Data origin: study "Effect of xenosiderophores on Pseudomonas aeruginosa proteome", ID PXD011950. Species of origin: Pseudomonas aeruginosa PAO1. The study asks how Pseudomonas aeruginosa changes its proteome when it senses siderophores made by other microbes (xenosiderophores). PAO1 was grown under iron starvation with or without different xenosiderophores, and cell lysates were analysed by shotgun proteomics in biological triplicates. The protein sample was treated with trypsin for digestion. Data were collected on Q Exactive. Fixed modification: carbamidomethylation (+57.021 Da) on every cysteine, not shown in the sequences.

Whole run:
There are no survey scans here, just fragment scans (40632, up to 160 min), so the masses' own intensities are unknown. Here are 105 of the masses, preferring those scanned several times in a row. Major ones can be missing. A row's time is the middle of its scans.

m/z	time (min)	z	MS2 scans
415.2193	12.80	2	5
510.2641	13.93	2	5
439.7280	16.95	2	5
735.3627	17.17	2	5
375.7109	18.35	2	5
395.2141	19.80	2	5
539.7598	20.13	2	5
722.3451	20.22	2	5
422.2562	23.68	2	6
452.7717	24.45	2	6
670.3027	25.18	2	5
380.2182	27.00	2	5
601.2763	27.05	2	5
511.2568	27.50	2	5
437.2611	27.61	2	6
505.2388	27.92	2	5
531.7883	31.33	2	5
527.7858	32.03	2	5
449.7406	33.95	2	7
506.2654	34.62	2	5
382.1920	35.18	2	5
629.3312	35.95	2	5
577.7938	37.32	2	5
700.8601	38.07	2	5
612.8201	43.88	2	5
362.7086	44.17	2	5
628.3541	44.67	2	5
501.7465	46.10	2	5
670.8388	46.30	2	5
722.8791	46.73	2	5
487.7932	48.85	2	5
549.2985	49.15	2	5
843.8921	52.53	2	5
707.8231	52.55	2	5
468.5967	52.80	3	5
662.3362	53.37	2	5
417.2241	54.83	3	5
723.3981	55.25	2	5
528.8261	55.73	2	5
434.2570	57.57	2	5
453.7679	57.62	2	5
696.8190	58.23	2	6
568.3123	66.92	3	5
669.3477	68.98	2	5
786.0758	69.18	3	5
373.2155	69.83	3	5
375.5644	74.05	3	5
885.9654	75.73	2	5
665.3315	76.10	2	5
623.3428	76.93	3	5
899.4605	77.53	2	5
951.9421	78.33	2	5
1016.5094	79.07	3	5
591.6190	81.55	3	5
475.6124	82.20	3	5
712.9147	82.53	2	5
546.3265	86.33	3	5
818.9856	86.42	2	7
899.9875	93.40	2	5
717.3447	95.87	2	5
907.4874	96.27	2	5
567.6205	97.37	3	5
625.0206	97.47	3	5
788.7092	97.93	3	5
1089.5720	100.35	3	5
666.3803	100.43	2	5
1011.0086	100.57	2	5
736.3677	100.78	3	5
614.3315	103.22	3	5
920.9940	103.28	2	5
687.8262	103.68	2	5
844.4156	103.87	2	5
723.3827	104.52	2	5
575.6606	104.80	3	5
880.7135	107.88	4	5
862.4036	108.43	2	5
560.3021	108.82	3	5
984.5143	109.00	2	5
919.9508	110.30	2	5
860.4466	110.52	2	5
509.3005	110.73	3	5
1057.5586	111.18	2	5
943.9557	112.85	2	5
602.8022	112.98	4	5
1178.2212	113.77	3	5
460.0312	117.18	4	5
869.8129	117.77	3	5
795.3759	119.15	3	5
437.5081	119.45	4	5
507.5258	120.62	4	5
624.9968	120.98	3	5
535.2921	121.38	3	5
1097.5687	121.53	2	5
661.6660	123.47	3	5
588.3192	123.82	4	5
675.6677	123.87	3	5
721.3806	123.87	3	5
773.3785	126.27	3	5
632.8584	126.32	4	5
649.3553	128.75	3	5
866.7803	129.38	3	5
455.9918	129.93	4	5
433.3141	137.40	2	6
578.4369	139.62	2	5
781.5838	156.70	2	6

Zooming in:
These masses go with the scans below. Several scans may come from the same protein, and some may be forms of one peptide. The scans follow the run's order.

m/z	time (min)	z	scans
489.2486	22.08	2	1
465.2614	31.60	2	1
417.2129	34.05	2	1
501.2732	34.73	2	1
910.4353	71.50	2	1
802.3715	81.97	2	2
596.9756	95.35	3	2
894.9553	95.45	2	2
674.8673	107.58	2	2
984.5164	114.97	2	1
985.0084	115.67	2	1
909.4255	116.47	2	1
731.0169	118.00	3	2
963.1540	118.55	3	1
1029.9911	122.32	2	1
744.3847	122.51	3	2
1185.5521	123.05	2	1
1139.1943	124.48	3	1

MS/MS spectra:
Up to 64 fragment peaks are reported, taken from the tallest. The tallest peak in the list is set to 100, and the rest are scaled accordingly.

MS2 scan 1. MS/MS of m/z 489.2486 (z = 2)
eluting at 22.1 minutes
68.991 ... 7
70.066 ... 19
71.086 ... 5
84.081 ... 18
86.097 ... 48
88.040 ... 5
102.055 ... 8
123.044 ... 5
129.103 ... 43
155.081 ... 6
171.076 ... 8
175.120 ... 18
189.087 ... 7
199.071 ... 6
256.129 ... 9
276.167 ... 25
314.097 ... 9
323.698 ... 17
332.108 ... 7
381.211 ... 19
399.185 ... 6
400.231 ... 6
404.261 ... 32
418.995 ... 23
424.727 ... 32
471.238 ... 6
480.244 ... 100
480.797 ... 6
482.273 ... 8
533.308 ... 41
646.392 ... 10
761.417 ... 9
What each peak is: y1 +R (175.120) | y2 +T (276.167) | y3 +K (404.261) | y4 +E (533.308) | y5 +L (646.392) | y5 2+ (323.698) | y6 +D (761.417) | y6 2+ (381.211) | y7 2+ +S (424.727) | b3 +ESD (332.108) | b2-H2O (199.071) | b3-H2O (314.097) | a1 (102.055) | a2 (189.087) | parent-H2O 2+ (480.244) | imm K-NH3 (84.081) | imm L/I (86.097) | imm D (88.040)
What it could be:
1. ESDLEKTR (0.99)

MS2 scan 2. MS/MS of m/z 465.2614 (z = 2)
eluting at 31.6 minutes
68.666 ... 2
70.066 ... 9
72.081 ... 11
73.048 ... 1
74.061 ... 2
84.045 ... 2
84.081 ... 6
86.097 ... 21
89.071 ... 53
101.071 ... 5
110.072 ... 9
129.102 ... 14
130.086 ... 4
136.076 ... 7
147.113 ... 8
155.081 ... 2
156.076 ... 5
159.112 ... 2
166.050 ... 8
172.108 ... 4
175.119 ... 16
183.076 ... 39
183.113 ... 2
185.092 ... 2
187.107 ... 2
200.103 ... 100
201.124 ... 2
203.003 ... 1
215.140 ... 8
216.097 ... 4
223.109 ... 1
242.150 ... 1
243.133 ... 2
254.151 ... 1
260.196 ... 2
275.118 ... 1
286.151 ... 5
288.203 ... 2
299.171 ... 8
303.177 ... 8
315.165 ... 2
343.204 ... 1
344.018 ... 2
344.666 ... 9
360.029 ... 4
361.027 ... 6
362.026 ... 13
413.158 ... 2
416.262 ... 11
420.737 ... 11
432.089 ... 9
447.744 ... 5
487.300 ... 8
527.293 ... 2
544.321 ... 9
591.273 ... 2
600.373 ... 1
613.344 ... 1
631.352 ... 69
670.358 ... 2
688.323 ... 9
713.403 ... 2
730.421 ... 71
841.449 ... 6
What each peak is: y1 +R (175.119) | y2 +Q (303.177) | y3 +I (416.262) | y4 +Q (544.321) | y5 +S (631.352) | y6 +V (730.421) | b2 +AQ (200.103) | b3 +V (299.171) | y2-NH3 (286.151) | y4-NH3 (527.293) | y5-H2O (613.344) | y7-NH3 (841.449) | y7-H2O 2+ (420.737) | b2-NH3 (183.076) | a2 (172.108) | internal VS-CO (159.112) | internal VS (187.107) | internal SQ (216.097) | internal QI (242.150) | internal QVS (315.165) | imm V (72.081) | imm Q-NH3 (84.045) | imm L/I (86.097) | imm Q (101.071)
What it could be:
1. AQVSQIQR (0.99)

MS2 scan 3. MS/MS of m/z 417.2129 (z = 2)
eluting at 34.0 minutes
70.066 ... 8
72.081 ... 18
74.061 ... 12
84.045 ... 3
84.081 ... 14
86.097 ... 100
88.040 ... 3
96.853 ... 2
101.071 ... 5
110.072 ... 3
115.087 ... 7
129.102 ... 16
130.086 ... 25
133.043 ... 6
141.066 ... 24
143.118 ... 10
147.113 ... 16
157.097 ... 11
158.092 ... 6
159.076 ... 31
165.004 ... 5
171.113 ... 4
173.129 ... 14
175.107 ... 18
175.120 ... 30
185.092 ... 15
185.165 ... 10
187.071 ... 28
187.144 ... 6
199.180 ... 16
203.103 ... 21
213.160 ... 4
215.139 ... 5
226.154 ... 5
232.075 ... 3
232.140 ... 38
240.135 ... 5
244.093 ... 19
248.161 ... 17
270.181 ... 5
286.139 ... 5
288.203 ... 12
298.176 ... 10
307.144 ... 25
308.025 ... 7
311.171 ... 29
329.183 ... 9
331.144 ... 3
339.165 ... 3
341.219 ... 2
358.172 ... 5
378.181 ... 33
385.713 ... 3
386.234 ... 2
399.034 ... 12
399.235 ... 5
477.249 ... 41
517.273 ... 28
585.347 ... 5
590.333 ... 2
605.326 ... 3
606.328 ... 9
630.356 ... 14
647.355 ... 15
What each peak is: y1 +K (147.113) | y2 +C (307.144) | y3 +A (378.181) | y4 +V (477.249) | y5 +L (590.333) | y6 +G (647.355) | b2 +AD (187.071) | b3 +G (244.093) | y1-H2O (129.102) | y1-NH3 (130.086) | b4-H2O (339.165) | a2 (159.076) | internal GL-CO (143.118) | internal GL (171.113) | internal LV-CO (185.165) | internal LV (213.160) | internal AC (232.075) | internal GLV (270.181) | internal DGL (286.139) | internal VAC (331.144) | internal GLVA (341.219) | imm V (72.081) | imm K-NH3 (84.081) | imm L/I (86.097) | imm D (88.040) | imm C(cam) (133.043)
What it could be:
1. ADGLVACK (0.99)

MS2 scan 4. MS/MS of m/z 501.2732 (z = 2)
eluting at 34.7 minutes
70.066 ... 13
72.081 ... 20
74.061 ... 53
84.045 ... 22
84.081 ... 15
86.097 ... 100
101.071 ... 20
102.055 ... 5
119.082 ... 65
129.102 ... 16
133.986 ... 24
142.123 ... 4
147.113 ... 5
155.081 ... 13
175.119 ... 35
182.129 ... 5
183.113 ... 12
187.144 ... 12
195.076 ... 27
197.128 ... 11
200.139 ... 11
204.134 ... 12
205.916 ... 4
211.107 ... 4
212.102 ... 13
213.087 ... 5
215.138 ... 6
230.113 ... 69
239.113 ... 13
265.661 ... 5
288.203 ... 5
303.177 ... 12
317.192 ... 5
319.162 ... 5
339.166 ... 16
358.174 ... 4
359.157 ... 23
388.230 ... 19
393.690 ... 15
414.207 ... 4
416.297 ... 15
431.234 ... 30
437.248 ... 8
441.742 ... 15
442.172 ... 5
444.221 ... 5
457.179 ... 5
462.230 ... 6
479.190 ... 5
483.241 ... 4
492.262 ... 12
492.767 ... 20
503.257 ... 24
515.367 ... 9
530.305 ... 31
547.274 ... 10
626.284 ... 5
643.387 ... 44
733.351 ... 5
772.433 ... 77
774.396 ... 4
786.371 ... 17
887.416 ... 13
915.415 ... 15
What each peak is: y1 +R (175.119) | y2 +Q (303.177) | y3 +Q (431.234) | y4 +V (530.305) | y5 +L (643.387) | y6 +E (772.433) | b2 +TQ (230.113) | b3 +E (359.157) | y3-NH3 (414.207) | y7-H2O 2+ (441.742) | b2-H2O (212.102) | b2-NH3 (213.087) | a1 (74.061) | parent-H2O 2+ (492.262) | imm V (72.081) | imm E-H2O (84.045) | imm L/I (86.097) | imm Q (101.071) | imm E (102.055)
What it could be:
1. TQELVQQR (0.99)

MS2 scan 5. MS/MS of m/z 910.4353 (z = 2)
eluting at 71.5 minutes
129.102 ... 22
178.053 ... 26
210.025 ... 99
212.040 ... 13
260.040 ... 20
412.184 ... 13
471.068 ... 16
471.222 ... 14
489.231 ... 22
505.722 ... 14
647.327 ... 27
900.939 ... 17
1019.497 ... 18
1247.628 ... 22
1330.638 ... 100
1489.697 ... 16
What each peak is: y5 (647.327) | y9 (1019.497) | b5 (489.231) | b14 (1330.638) | b5-H2O (471.222) | parent-H2O 2+ (900.939)
What it could be:
1. SKDGTPVDASVDGTWQR via the M+1 peak (0.90)

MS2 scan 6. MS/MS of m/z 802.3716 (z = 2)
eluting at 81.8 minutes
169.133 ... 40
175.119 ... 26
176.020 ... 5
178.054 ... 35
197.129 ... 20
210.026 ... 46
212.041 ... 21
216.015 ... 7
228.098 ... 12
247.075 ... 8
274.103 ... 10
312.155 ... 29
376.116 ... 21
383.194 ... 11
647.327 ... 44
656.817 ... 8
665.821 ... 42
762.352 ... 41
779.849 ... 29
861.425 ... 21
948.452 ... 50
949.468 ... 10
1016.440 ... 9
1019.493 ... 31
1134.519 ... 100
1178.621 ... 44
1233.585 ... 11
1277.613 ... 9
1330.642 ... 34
What each peak is: y1 +R (175.119) | y5 (647.327) | y6 +D (762.352) | y7 +V (861.425) | y8 +S (948.452) | y9 +A (1019.493) | y10 +D (1134.519) | y11 +V (1233.585) | y12 +P (1330.642) | y12 2+ (665.821) | b3 +DGT (274.103) | y12-H2O 2+ (656.817) | internal PV-CO (169.133) | internal PV (197.129) | internal PVD (312.155) | internal PVDA (383.194)
What it could be:
1. DGTPVDASVDGTWQR (0.99)

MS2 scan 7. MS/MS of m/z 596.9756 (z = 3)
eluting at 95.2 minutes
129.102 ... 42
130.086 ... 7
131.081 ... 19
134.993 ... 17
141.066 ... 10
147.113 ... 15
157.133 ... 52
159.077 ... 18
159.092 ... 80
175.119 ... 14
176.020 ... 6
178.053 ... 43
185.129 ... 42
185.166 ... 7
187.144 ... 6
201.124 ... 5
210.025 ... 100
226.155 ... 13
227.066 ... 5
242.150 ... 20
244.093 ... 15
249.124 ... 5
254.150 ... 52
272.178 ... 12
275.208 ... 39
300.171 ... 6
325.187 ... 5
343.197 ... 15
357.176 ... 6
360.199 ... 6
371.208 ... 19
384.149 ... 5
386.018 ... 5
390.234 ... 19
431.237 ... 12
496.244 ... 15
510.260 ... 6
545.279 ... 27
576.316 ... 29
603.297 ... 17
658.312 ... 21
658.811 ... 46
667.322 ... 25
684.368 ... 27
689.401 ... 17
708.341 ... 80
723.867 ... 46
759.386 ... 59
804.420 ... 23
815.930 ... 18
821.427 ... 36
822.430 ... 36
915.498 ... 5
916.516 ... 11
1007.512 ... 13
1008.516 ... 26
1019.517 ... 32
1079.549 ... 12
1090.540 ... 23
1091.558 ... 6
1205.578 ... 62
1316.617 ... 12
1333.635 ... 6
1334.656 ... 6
What each peak is: y1 +K (147.113) | y2 +K (275.208) | y3 +D (390.234) | y4 +W (576.316) | y5 +I (689.401) | y6 +D (804.420) | y8 +SQ (1019.517) | y8 2+ (510.260) | y9 +A (1090.540) | y10 +D (1205.578) | y10 2+ (603.297) | y11 +Q (1333.635) | y11 2+ (667.322) | y12 2+ +L (723.867) | y13 2+ +A (759.386) | y14 2+ +I (815.930) | b2 +GT (159.077) | b4 +IA (343.197) | y1-H2O (129.102) | y1-NH3 (130.086) | y11-NH3 (1316.617) | y11-H2O 2+ (658.312) | y11-NH3 2+ (658.811) | b2-H2O (141.066) | b3-H2O (254.150) | b4-H2O (325.187) | a2 (131.081) | internal LQ (242.150) | internal QD (244.093) | internal IW-CO (272.178) | internal IW (300.171) | internal LQD (357.176) | imm W (159.092)
What it could be:
1. GTIALQDASQDIWDKK (0.99)
Another precursor seems to contribute: LAWLYNAGQR (2+), giving y1 (175.119) | b2 (185.129) | y3 (360.199) | b3 (371.208) | y4 (431.237) | y5 (545.279) | y6 (708.341) | y7 (821.427) | y8 (1007.512)

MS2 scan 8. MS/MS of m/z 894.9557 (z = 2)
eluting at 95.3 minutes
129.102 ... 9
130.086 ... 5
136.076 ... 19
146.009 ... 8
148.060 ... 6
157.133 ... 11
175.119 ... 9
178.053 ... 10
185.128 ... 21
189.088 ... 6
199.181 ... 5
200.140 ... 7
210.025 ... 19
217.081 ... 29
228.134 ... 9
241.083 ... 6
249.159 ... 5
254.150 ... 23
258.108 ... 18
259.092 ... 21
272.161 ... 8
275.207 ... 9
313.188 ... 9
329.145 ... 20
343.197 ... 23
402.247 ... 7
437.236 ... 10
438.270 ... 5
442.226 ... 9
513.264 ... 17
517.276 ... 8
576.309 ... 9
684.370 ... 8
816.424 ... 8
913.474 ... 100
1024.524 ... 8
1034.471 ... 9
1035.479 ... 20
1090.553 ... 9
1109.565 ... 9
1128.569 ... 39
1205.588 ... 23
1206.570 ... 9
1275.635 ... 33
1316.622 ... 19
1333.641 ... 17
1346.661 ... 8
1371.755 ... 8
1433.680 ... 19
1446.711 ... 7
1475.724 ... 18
Same neutral mass as scan 7, at another charge and at about the same time. The peaks in common include scan 7's b4, y2, y4, y9, y10 and y11.
What each peak is: y2 +KK (275.207) | y4 +WD (576.309) | y9 (1090.553) | y10 +D (1205.588) | y11 +Q (1333.641) | y12 +L (1446.711) | b3 +GTI (272.161) | b4 +A (343.197) | y1-H2O (129.102) | y1-NH3 (130.086) | y11-NH3 (1316.622) | b3-H2O (254.150) | b5-H2O (438.270)
What it could be:
1. GTIALQDASQDIWDKK (0.90)
Another precursor seems to contribute: AIQEAFSQPGELDINR (2+), giving y1 (175.119) | b2 (185.128) | b3 (313.188) | y3 (402.247) | b4 (442.226) | b5 (513.264) | y4 (517.276) | y7 (816.424) | y8 (913.474) | y10 (1128.569) | y11 (1275.635) | y12 (1346.661)

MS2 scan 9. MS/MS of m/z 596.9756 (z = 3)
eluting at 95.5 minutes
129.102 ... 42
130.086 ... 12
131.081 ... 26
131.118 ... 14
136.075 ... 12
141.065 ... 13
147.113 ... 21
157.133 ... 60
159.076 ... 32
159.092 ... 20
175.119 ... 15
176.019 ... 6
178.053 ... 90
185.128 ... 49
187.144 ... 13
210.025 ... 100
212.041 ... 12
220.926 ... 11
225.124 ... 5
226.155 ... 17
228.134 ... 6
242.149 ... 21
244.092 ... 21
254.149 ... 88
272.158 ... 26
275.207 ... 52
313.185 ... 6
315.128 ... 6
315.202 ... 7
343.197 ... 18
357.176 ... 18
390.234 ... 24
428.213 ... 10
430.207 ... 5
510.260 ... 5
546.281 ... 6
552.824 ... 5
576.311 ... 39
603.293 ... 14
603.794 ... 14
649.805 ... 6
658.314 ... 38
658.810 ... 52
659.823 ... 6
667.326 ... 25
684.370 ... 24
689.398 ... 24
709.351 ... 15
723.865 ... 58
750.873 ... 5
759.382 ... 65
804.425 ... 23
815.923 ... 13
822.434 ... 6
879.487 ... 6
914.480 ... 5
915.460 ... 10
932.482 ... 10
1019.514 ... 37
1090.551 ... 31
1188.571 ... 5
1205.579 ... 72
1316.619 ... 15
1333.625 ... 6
The same precursor as scan 7 and at about the same time. Recurring here: scan 7's y9, y10, y10 2+, y11, y11 2+, y12 2+, y13 2+ and y14 2+.
What each peak is: y1 +K (147.113) | y2 +K (275.207) | y3 +D (390.234) | y4 +W (576.311) | y5 +I (689.398) | y6 +D (804.425) | y7 +Q (932.482) | y8 +S (1019.514) | y8 2+ (510.260) | y9 +A (1090.551) | y10 +D (1205.579) | y10 2+ (603.293) | y11 +Q (1333.625) | y11 2+ (667.326) | y12 2+ +L (723.865) | y13 2+ +A (759.382) | y14 2+ +I (815.923) | b2 +GT (159.076) | b3 +I (272.158) | b4 +A (343.197) | y1-H2O (129.102) | y1-NH3 (130.086) | y7-H2O (914.480) | y7-NH3 (915.460) | y11-NH3 (1316.619) | y11-H2O 2+ (658.314) | y11-NH3 2+ (658.810) | y13-NH3 2+ (750.873) | b2-H2O (141.065) | b3-H2O (254.149) | a2 (131.081) | a4 (315.202) | internal IA-CO (157.133) | internal IA (185.128) | internal LQ (242.149) | internal QD (244.092) | internal ALQ (313.185) | internal QDA (315.128) | internal LQD (357.176) | internal ALQD (428.213) | internal WDK (430.207) | imm W (159.092) | y10 2+ M+1 (603.794)
What it could be:
1. GTIALQDASQDIWDKK (0.99)

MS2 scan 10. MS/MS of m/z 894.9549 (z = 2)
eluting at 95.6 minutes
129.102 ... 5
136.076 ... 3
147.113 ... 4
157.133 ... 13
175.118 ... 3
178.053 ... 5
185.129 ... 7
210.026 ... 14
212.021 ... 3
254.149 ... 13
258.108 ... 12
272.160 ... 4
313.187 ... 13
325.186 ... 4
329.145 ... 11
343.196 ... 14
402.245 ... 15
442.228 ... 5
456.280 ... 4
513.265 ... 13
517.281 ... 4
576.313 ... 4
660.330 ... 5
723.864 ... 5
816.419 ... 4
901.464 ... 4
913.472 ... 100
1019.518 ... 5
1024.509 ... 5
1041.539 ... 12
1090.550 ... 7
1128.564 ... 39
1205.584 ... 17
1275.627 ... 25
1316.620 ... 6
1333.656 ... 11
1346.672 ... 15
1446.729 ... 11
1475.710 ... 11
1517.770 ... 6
Same precursor as scan 8 and at about the same time. Shared peaks include that scan's b3, b4, y4, y9, y10, y11 and y12.
What each peak is: y1 +K (147.113) | y4 +WDK (576.313) | y8 (1019.518) | y9 +A (1090.550) | y10 +D (1205.584) | y11 +Q (1333.656) | y12 +L (1446.729) | y12 2+ (723.864) | y13 +A (1517.770) | b3 +GTI (272.160) | b4 +A (343.196) | b5 +L (456.280) | y1-H2O (129.102) | y11-NH3 (1316.620) | b3-H2O (254.149) | b4-H2O (325.186)
What it could be:
1. GTIALQDASQDIWDKK (0.90)
Another precursor seems to contribute: AIQEAFSQPGELDINR (2+), giving y1 (175.118) | b2 (185.129) | b3 (313.187) | y3 (402.245) | b4 (442.228) | b5 (513.265) | b6 (660.330) | y7 (816.419) | y8 (913.472) | y9 (1041.539) | y10 (1128.564) | y11 (1275.627) | y12 (1346.672) | y13 (1475.710)

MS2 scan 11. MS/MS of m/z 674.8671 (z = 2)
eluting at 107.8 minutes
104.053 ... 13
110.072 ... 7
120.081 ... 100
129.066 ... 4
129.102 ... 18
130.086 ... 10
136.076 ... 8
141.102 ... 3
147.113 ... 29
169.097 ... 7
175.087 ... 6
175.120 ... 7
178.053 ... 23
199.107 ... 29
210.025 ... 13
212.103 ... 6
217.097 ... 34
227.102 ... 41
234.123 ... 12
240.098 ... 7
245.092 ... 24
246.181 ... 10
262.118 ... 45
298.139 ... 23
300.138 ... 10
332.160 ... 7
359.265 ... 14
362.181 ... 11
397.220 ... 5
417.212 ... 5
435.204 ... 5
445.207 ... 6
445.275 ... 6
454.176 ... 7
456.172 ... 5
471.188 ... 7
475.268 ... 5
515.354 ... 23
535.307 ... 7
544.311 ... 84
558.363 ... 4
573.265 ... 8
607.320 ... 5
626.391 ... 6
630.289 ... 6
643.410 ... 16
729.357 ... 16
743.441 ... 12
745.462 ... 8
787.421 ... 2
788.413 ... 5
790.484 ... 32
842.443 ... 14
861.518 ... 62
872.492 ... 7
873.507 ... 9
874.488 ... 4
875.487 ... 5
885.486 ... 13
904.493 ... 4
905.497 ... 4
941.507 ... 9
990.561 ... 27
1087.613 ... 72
What each peak is: y1 +K (147.113) | y2 +V (246.181) | y3 +L (359.265) | y5 +GV (515.354) | y6 +Q (643.410) | y7 +F (790.484) | y8 +A (861.518) | y9 +E (990.561) | y10 +P (1087.613) | y10 2+ (544.311) | b2 +FN (262.118) | y1-H2O (129.102) | y1-NH3 (130.086) | y6-NH3 (626.391) | y10-H2O 2+ (535.307) | b2-NH3 (245.092) | b4-NH3 (471.188) | a2 (234.123) | internal PE-CO (199.107) | internal NP (212.103) | internal PE (227.102) | internal PEA (298.139) | internal PEAF (445.207) | internal PEAFQ (573.265) | internal PEAFQG (630.289) | imm F (120.081)
What it could be:
1. FNPEAFQGVLVK (0.99)

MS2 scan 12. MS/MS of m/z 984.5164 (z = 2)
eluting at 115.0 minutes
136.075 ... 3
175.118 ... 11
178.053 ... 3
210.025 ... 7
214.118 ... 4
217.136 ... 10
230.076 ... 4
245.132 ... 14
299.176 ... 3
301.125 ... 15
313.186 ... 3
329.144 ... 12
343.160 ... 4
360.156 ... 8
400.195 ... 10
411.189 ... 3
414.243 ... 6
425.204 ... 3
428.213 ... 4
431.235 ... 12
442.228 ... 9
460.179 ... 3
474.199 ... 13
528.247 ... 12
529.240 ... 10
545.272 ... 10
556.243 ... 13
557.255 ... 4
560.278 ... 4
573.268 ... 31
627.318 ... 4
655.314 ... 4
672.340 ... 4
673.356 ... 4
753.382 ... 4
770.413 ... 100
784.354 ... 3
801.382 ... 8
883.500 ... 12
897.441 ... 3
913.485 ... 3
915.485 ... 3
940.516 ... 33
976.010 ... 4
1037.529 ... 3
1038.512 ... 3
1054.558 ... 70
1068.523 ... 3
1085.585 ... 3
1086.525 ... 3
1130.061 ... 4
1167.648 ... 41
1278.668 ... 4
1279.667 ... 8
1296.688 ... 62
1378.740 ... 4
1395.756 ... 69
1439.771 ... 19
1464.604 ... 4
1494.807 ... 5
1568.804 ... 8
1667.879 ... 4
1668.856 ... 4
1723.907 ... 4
What each peak is: y1 +R (175.118) | y3 +QQ (431.235) | y4 +E (560.278) | y5 +L (673.356) | y6 +P (770.413) | y7 +L (883.500) | y8 +G (940.516) | y9 +N (1054.558) | y10 +I (1167.648) | y11 +E (1296.688) | y12 +V (1395.756) | y13 +V (1494.807) | y15 +DN (1723.907) | b2 +ML (245.132) | b3 +D (360.156) | b4 +N (474.199) | b5 +V (573.268) | b6 +V (672.340) | b7 +E (801.382) | y6-NH3 (753.382) | y9-NH3 (1037.529) | y11-H2O (1278.668) | y11-NH3 (1279.667) | y12-NH3 (1378.740) | b5-NH3 (556.243) | b6-NH3 (655.314) | b7-NH3 (784.354) | b8-NH3 (897.441) | a2 (217.136) | a5 (545.272) | parent-NH3 2+ (976.010) | internal NV (214.118) | internal DN (230.076) | internal NVV (313.186) | internal DNV (329.144) | internal LDN (343.160) | internal DNVV (428.213) | internal LDNV (442.228)
What it could be:
1. MLDNVVEINGLPLEQQR (0.99)

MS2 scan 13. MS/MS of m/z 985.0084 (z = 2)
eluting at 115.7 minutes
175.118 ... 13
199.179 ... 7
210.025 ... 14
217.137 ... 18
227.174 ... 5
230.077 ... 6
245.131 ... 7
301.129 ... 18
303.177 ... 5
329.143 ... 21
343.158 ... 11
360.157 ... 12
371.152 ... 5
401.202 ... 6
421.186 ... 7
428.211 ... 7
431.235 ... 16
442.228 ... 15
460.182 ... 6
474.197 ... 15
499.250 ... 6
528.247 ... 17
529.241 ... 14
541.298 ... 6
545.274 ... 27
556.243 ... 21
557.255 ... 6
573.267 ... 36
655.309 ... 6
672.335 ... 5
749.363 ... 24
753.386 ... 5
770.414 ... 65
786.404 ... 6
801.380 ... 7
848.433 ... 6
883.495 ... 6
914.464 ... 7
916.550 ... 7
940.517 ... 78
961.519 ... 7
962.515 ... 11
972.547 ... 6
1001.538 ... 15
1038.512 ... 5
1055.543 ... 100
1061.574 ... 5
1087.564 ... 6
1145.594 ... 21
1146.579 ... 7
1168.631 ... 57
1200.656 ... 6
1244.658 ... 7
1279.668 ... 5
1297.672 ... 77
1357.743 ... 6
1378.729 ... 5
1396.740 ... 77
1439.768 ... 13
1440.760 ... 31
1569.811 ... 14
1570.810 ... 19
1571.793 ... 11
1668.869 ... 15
Compared with scan 12, this peptide measures about 0.98 Da heavier. Shared peaks include that scan's b5, b6, b7, y1, y3, y6, y7 and y8. Shifted by that mass: that scan's y9 to 1055.543, y10 to 1168.631, y11 to 1297.672, y12 to 1396.740.
What each peak is: y1 +R (175.118) | y2 +Q (303.177) | y3 +Q (431.235) | y6 +PLE (770.414) | y7 +L (883.495) | y8 +G (940.517) | y9 +N[Deamidated] (1055.543) | y10 +I (1168.631) | y11 +E (1297.672) | y12 +V (1396.740) | b2 +ML (245.131) | b3 +D (360.157) | b4 +N (474.197) | b5 +V (573.267) | b6 +V (672.335) | b7 +E (801.380) | b8 +I (914.464) | y6-NH3 (753.386) | y9-NH3 (1038.512) | y11-H2O (1279.668) | y12-H2O (1378.729) | b5-NH3 (556.243) | b6-NH3 (655.309) | a2 (217.137) | a5 (545.274) | internal DN (230.077) | internal DNV (329.143) | internal LDN (343.158) | internal DNVV (428.211) | internal LDNV (442.228) | internal LEQQ (499.250)
What it could be:
1. MLDNVVEIN[Deamidated]GLPLEQQR (0.99)

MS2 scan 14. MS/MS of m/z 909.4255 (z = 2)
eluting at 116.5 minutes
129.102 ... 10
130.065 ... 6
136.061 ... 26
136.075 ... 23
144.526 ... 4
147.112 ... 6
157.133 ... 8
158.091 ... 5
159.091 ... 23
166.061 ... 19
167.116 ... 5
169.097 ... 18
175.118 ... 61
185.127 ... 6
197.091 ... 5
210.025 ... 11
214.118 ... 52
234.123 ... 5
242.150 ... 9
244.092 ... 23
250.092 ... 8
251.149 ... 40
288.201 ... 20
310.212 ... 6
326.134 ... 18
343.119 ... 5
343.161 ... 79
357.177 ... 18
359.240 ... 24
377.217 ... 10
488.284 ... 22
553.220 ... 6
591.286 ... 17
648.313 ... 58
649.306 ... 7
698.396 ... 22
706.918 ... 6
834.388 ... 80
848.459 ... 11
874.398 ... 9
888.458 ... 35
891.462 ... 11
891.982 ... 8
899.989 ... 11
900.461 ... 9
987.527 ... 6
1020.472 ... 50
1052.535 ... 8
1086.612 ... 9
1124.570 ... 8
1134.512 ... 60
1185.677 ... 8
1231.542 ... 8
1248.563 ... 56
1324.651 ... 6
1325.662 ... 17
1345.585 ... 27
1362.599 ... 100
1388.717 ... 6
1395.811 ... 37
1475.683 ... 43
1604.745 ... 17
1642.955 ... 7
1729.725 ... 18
What each peak is: y1 +R (175.118) | y2 +I (288.201) | y3 +A (359.240) | y4 +E (488.284) | y5 +C (648.313) | y6 +W (834.388) | y7 +W (1020.472) | y8 +N (1134.512) | y9 +N (1248.563) | y10 +N (1362.599) | y11 +L (1475.683) | b2 +VN (214.118) | b3 +E (343.161) | y1-NH3 (158.091) | y9-NH3 (1231.542) | y10-NH3 (1345.585) | b2-NH3 (197.091) | b3-NH3 (326.134) | internal AI-CO (157.133) | internal AI (185.127) | internal NE (244.092) | internal NEL (357.177) | imm W (159.091)
What it could be:
1. VNELNNNWWCEAIR (0.99)

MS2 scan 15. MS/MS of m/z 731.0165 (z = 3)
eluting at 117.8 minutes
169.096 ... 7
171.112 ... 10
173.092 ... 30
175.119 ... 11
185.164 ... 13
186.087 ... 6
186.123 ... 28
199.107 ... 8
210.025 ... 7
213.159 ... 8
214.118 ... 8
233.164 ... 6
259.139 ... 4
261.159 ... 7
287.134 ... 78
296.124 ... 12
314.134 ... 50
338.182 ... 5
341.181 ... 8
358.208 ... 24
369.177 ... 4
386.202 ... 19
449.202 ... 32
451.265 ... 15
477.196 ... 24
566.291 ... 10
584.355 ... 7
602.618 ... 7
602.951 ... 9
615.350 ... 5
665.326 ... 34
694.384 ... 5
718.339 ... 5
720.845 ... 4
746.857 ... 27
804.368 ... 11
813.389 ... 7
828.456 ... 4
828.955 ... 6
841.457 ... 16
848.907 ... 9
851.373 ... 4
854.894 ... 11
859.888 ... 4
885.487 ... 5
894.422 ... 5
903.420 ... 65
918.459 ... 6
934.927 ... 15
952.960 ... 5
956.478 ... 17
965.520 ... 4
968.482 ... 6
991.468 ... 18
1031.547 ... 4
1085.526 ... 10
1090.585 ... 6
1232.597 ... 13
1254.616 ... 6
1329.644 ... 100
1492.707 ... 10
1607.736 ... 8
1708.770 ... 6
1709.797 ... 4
What each peak is: y1 +R (175.119) | y2 +Y (338.182) | y3 +I (451.265) | y4 +D (566.291) | y5 +K (694.384) | y6 +F (841.457) | y7 +D (956.478) | y8 +E (1085.526) | y9 +F (1232.597) | y10 +P (1329.644) | y10 2+ (665.326) | y11 +Y (1492.707) | y11 2+ (746.857) | y12 +D (1607.736) | y12 2+ (804.368) | y13 +T (1708.770) | y13 2+ (854.894) | y14 2+ +P (903.420) | y15 2+ +V (952.960) | b2 +TA (173.092) | b3 +N (287.134) | b4 +V (386.202) | y14-H2O 2+ (894.422) | b4-NH3 (369.177) | a3 (259.139) | a4 (358.208) | internal PT-CO (171.112) | internal AN (186.087) | internal NV-CO (186.123) | internal PT (199.107) | internal NV (214.118) | internal PTD-H2O (296.124) | internal PTD (314.134) | internal PTDY (477.196)
What it could be:
1. TANVPTDYPFEDFKDIYR (0.99)

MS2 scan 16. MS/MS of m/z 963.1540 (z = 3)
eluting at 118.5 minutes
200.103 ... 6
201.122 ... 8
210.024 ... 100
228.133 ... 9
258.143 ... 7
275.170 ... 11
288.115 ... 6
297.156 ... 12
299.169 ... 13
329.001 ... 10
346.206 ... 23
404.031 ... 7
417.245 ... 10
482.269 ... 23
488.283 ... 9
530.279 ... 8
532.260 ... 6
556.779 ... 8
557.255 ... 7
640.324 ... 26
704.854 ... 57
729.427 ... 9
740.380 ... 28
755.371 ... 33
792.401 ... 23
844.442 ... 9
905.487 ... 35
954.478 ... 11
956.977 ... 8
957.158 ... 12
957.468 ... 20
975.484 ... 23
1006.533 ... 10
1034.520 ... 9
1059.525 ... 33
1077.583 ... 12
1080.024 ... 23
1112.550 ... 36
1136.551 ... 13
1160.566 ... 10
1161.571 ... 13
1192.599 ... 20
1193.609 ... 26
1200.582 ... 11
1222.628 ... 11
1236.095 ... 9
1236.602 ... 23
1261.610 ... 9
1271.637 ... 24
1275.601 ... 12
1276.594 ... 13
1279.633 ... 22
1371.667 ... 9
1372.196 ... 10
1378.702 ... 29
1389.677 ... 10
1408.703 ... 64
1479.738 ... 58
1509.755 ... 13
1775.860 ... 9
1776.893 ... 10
What each peak is: y2 +QK (275.170) | y3 +A (346.206) | y4 +A (417.245) | y5 +A (488.283) | y7 +IQ (729.427) | y8 +D (844.442) | y9 +M (975.484) | y10 +H (1112.550) | y10 2+ (556.779) | y13 +PAQ (1408.703) | y13 2+ (704.854) | y14 +T (1509.755) | y14 2+ (755.371) | b4 (482.269) | b6 +YF (792.401) | b7 +I (905.487) | b8 +T (1006.533) | b9 +A (1077.583) | b10 +D (1192.599) | b11 +S (1279.633) | b11 2+ (640.324) | b12 +V (1378.702) | b13 +T (1479.738) | b13 2+ (740.380) | b17 2+ (956.977) | b19 2+ +MD (1080.024) | b20 2+ +I (1136.551) | b21 2+ +Q (1200.582) | b22 2+ +A (1236.095) | b23 2+ +A (1271.637) | y2-NH3 (258.143) | b9-H2O 2+ (530.279) | b11-H2O (1261.610) | parent-H2O 3+ (957.158) | parent-NH3 3+ (957.468) | internal AQ (200.103) | internal VT (201.122) | internal PAQ (297.156) | b10 M+1 (1193.609) | b22 2+ M+1 (1236.602)
What it could be:
1. RLPDYFITADSVTPAQHMDIQAAAQK (0.99)

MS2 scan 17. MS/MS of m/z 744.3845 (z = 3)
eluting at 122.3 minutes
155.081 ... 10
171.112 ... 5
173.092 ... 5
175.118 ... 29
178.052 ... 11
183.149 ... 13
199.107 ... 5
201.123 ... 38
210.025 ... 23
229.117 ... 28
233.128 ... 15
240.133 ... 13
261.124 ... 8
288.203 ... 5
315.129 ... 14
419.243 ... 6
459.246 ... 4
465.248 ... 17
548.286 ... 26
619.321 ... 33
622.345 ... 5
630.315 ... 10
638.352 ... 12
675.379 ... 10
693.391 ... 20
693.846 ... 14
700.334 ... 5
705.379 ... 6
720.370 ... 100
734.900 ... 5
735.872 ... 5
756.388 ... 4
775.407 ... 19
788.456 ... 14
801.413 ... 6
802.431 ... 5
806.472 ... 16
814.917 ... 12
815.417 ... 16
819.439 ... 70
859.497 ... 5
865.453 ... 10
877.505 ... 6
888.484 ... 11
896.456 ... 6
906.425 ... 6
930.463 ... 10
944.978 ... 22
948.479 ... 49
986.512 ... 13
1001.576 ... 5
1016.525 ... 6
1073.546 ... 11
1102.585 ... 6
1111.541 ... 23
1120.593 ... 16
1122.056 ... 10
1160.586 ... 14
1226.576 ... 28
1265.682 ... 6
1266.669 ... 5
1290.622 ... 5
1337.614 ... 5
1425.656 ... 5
What each peak is: y1 +R (175.118) | y2 +L (288.203) | y3 +M (419.243) | y4 +E (548.286) | y5 +A (619.321) | y6 +T (720.370) | y7 +V (819.439) | y8 +E (948.479) | y9 +Y (1111.541) | y10 +D (1226.576) | y12 +AQ (1425.656) | b7 (693.391) | b8 +L (806.472) | b9 +A (877.505) | b11 +QD (1120.593) | b14 2+ +YEV (756.388) | y8-H2O (930.463) | y11-NH3 (1337.614) | b2-H2O (240.133) | b5-H2O (465.248) | b5-H2O 2+ (233.128) | b7-H2O (675.379) | b8-H2O (788.456) | b9-H2O (859.497) | b11-H2O (1102.585) | internal GP (155.081) | internal TA (173.092) | internal VT (201.123) | internal EV (229.117) | internal AQD (315.129) | internal PILAQD (638.352)
What it could be:
1. EKGPAPILAQDYEVTAEMLR (0.99)

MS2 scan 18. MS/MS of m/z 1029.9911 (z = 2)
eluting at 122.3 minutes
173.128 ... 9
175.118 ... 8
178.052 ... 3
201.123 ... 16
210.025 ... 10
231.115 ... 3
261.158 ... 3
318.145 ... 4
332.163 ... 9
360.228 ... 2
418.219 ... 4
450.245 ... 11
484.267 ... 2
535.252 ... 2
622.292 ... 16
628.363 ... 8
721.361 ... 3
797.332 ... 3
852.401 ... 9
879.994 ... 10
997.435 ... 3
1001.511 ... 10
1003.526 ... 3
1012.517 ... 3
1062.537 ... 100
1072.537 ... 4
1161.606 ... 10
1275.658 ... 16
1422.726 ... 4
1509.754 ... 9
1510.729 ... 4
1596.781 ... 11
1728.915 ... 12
What each peak is: y1 +R (175.118) | y3 +QF (450.245) | y5 +GD (622.292) | y6 +V (721.361) | y7 +M (852.401) | y9 +PI (1062.537) | y10 +V (1161.606) | y11 +N (1275.658) | y12 +F (1422.726) | y13 +S (1509.754) | y14 +S (1596.781) | b2 +TV (201.123) | b3 +M (332.163) | a2 (173.128) | internal VM (231.115)
What it could be:
1. TVMMSSFNVPIMVGDQFR (0.99)

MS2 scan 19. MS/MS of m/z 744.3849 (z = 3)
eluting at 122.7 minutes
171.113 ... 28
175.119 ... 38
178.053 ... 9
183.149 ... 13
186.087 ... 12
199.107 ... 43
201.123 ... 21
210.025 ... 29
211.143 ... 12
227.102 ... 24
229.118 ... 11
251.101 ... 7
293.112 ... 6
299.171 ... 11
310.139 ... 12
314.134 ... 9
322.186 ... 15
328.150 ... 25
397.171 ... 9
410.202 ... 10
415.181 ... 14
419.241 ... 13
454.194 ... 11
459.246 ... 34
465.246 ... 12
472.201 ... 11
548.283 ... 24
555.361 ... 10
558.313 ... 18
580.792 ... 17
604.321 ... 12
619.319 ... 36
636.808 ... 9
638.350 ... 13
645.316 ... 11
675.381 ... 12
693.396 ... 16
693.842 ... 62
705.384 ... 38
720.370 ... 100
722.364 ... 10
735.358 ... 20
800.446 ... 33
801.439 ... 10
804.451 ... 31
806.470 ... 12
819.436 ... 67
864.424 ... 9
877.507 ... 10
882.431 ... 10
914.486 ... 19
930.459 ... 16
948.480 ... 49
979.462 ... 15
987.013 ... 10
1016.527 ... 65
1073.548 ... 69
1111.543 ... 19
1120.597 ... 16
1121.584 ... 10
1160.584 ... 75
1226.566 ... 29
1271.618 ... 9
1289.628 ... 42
Same precursor as scan 17 and at about the same time. Shared peaks include that scan's y3, y4, y5, y6, y7, y8, y9 and y10.
What each peak is: y1 +R (175.119) | y3 +ML (419.241) | y4 +E (548.283) | y5 +A (619.319) | y6 +T (720.370) | y7 +V (819.436) | y8 +E (948.480) | y9 +Y (1111.543) | y10 +D (1226.566) | b7 (693.396) | b8 +L (806.470) | b9 +A (877.507) | b11 +QD (1120.597) | y8-H2O (930.459) | b5-H2O (465.246) | b7-H2O (675.381) | internal PILAQD (638.350)
What it could be:
1. EKGPAPILAQDYEVTAEMLR (0.99)

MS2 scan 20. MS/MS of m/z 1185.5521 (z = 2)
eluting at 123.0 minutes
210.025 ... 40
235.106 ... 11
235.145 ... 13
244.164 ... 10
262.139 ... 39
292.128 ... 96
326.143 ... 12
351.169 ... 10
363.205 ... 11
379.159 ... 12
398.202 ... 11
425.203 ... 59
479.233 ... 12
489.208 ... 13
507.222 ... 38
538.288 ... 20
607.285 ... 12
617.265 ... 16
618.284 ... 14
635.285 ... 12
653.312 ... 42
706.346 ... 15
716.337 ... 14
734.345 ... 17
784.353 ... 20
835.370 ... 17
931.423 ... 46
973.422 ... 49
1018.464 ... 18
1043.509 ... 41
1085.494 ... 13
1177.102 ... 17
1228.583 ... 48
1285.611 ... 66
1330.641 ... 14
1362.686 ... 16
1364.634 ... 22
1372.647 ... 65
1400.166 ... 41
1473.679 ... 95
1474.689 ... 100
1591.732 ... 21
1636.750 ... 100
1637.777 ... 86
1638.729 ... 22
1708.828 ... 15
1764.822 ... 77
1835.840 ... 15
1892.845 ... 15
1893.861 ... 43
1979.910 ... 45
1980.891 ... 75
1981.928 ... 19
What each peak is: y2 +DK (262.139) | y3 +Y (425.203) | y4 +I (538.288) | y5 +D (653.312) | y6 +M (784.353) | y7 +F (931.423) | y8 +S (1018.464) | y10 +PL (1228.583) | y11 +G (1285.611) | y12 +S (1372.647) | y13 +T (1473.679) | y14 +Y (1636.750) | y16 +GA (1764.822) | y17 +A (1835.840) | y18 +G (1892.845) | y19 +S (1979.910) | b3 +GAY (292.128) | b9 (734.345) | b12 +YTS (1085.494) | b9-H2O (716.337) | a9 (706.346) | internal AY (235.106) | internal LSFM (479.233) | y13 M+1 (1474.689)
What it could be:
1. GAYVSGAGAYTSGPLSFMDIYDK (0.99)

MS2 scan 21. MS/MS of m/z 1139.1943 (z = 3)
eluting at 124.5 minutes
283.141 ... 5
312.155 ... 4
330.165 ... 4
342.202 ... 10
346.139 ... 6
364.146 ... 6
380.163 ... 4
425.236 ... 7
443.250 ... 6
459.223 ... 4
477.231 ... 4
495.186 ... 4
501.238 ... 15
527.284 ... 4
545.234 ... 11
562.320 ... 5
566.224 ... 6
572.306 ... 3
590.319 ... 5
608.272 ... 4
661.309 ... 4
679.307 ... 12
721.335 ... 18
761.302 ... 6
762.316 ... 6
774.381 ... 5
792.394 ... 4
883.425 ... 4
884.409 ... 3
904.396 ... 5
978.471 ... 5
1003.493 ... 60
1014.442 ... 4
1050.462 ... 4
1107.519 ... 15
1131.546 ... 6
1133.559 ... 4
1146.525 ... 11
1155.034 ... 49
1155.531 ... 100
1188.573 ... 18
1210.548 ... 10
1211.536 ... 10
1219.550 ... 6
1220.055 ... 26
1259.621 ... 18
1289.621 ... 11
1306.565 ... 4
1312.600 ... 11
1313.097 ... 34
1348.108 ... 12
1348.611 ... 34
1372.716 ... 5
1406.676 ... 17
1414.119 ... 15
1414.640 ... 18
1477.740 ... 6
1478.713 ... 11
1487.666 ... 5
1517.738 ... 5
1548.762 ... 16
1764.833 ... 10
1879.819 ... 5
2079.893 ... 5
What each peak is: y5 (501.238) | y7 +GY (721.335) | y10 +PGK (1003.493) | y11 +Q (1131.546) | y12 +G (1188.573) | y13 +A (1259.621) | y14 +F (1406.676) | y15 +A (1477.740) | y16 +A (1548.762) | y18 +TD (1764.833) | y19 +D (1879.819) | y23 2+ (1155.034) | y24 2+ +E (1219.550) | y25 2+ +W (1312.600) | b3 +LLD (342.202) | b4 +T (443.250) | b5 +F (590.319) | b7 +MA (792.394) | b8 +W (978.471) | b9 +E (1107.519) | b25 2+ (1348.108) | y23-NH3 2+ (1146.525) | y24-H2O 2+ (1210.548) | b4-H2O (425.236) | b5-H2O (572.306) | b7-H2O (774.381) | a5 (562.320) | internal PNA (283.141) | internal LDT-H2O (312.155) | internal LDT (330.165) | internal TFM (380.163) | internal LDTF (477.231) | internal DTFM (495.186) | internal PNAFD (545.234) | y23 2+ M+1 (1155.531) | b25 2+ M+1 (1348.611)
What it could be:
1. LLDTFMAWEPNAFDTDAAFAGQPGKGYGPDGR (0.99)

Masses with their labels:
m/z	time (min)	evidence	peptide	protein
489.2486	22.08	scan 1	ESDLEKTR	nrdJa
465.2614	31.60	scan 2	AQVSQIQR	Probable chemotaxis transducer (Q9HVF8)
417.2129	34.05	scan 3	ADGLVACK	nrdJa
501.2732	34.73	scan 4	TQELVQQR	Probable chemotaxis transducer (Q9HVF8)
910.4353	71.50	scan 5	SKDGTPVDASVDGTWQR via the M+1 peak	nrdJa
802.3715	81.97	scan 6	DGTPVDASVDGTWQR	nrdJa
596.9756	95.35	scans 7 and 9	GTIALQDASQDIWDKK	nrdJa
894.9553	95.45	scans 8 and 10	GTIALQDASQDIWDKK	nrdJa
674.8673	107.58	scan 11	FNPEAFQGVLVK	nrdJa
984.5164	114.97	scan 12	MLDNVVEINGLPLEQQR	nrdJa
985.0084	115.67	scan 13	MLDNVVEIN[Deamidated]GLPLEQQR	nrdJa
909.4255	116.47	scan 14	VNELNNNWWCEAIR	nrdJa
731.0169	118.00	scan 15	TANVPTDYPFEDFKDIYR	nrdJa
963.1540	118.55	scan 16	RLPDYFITADSVTPAQHMDIQAAAQK	nrdJa
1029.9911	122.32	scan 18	TVMMSSFNVPIMVGDQFR	Probable chemotaxis transducer (Q9HVF8)
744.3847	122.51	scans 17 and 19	EKGPAPILAQDYEVTAEMLR	nrdJa
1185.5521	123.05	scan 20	GAYVSGAGAYTSGPLSFMDIYDK	nrdJa
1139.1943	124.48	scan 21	LLDTFMAWEPNAFDTDAAFAGQPGKGYGPDGR	Probable chemotaxis transducer (Q9HVF8)

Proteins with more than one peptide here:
- Scans 1, 3, 5, 6, 7, 8, 9, 10, 11, 12, 13, 14, 15, 16, 17, 19 and 20: 12 peptides of Vitamin B12-dependent ribonucleotide reductase (nrdJa, Q9HT76). These scans cover residues 34-49, 54-70, 164-186, 285-292, 324-337, 389-405, 462-481, 606-631, 640-657 and 672-691 of its 734 residues.
- Scans 2, 4, 18 and 21: 4 peptides of Probable chemotaxis transducer (PA4633, Q9HVF8). These scans cover residues 36-43, 62-69, 120-151 and 212-229 of its 712 residues.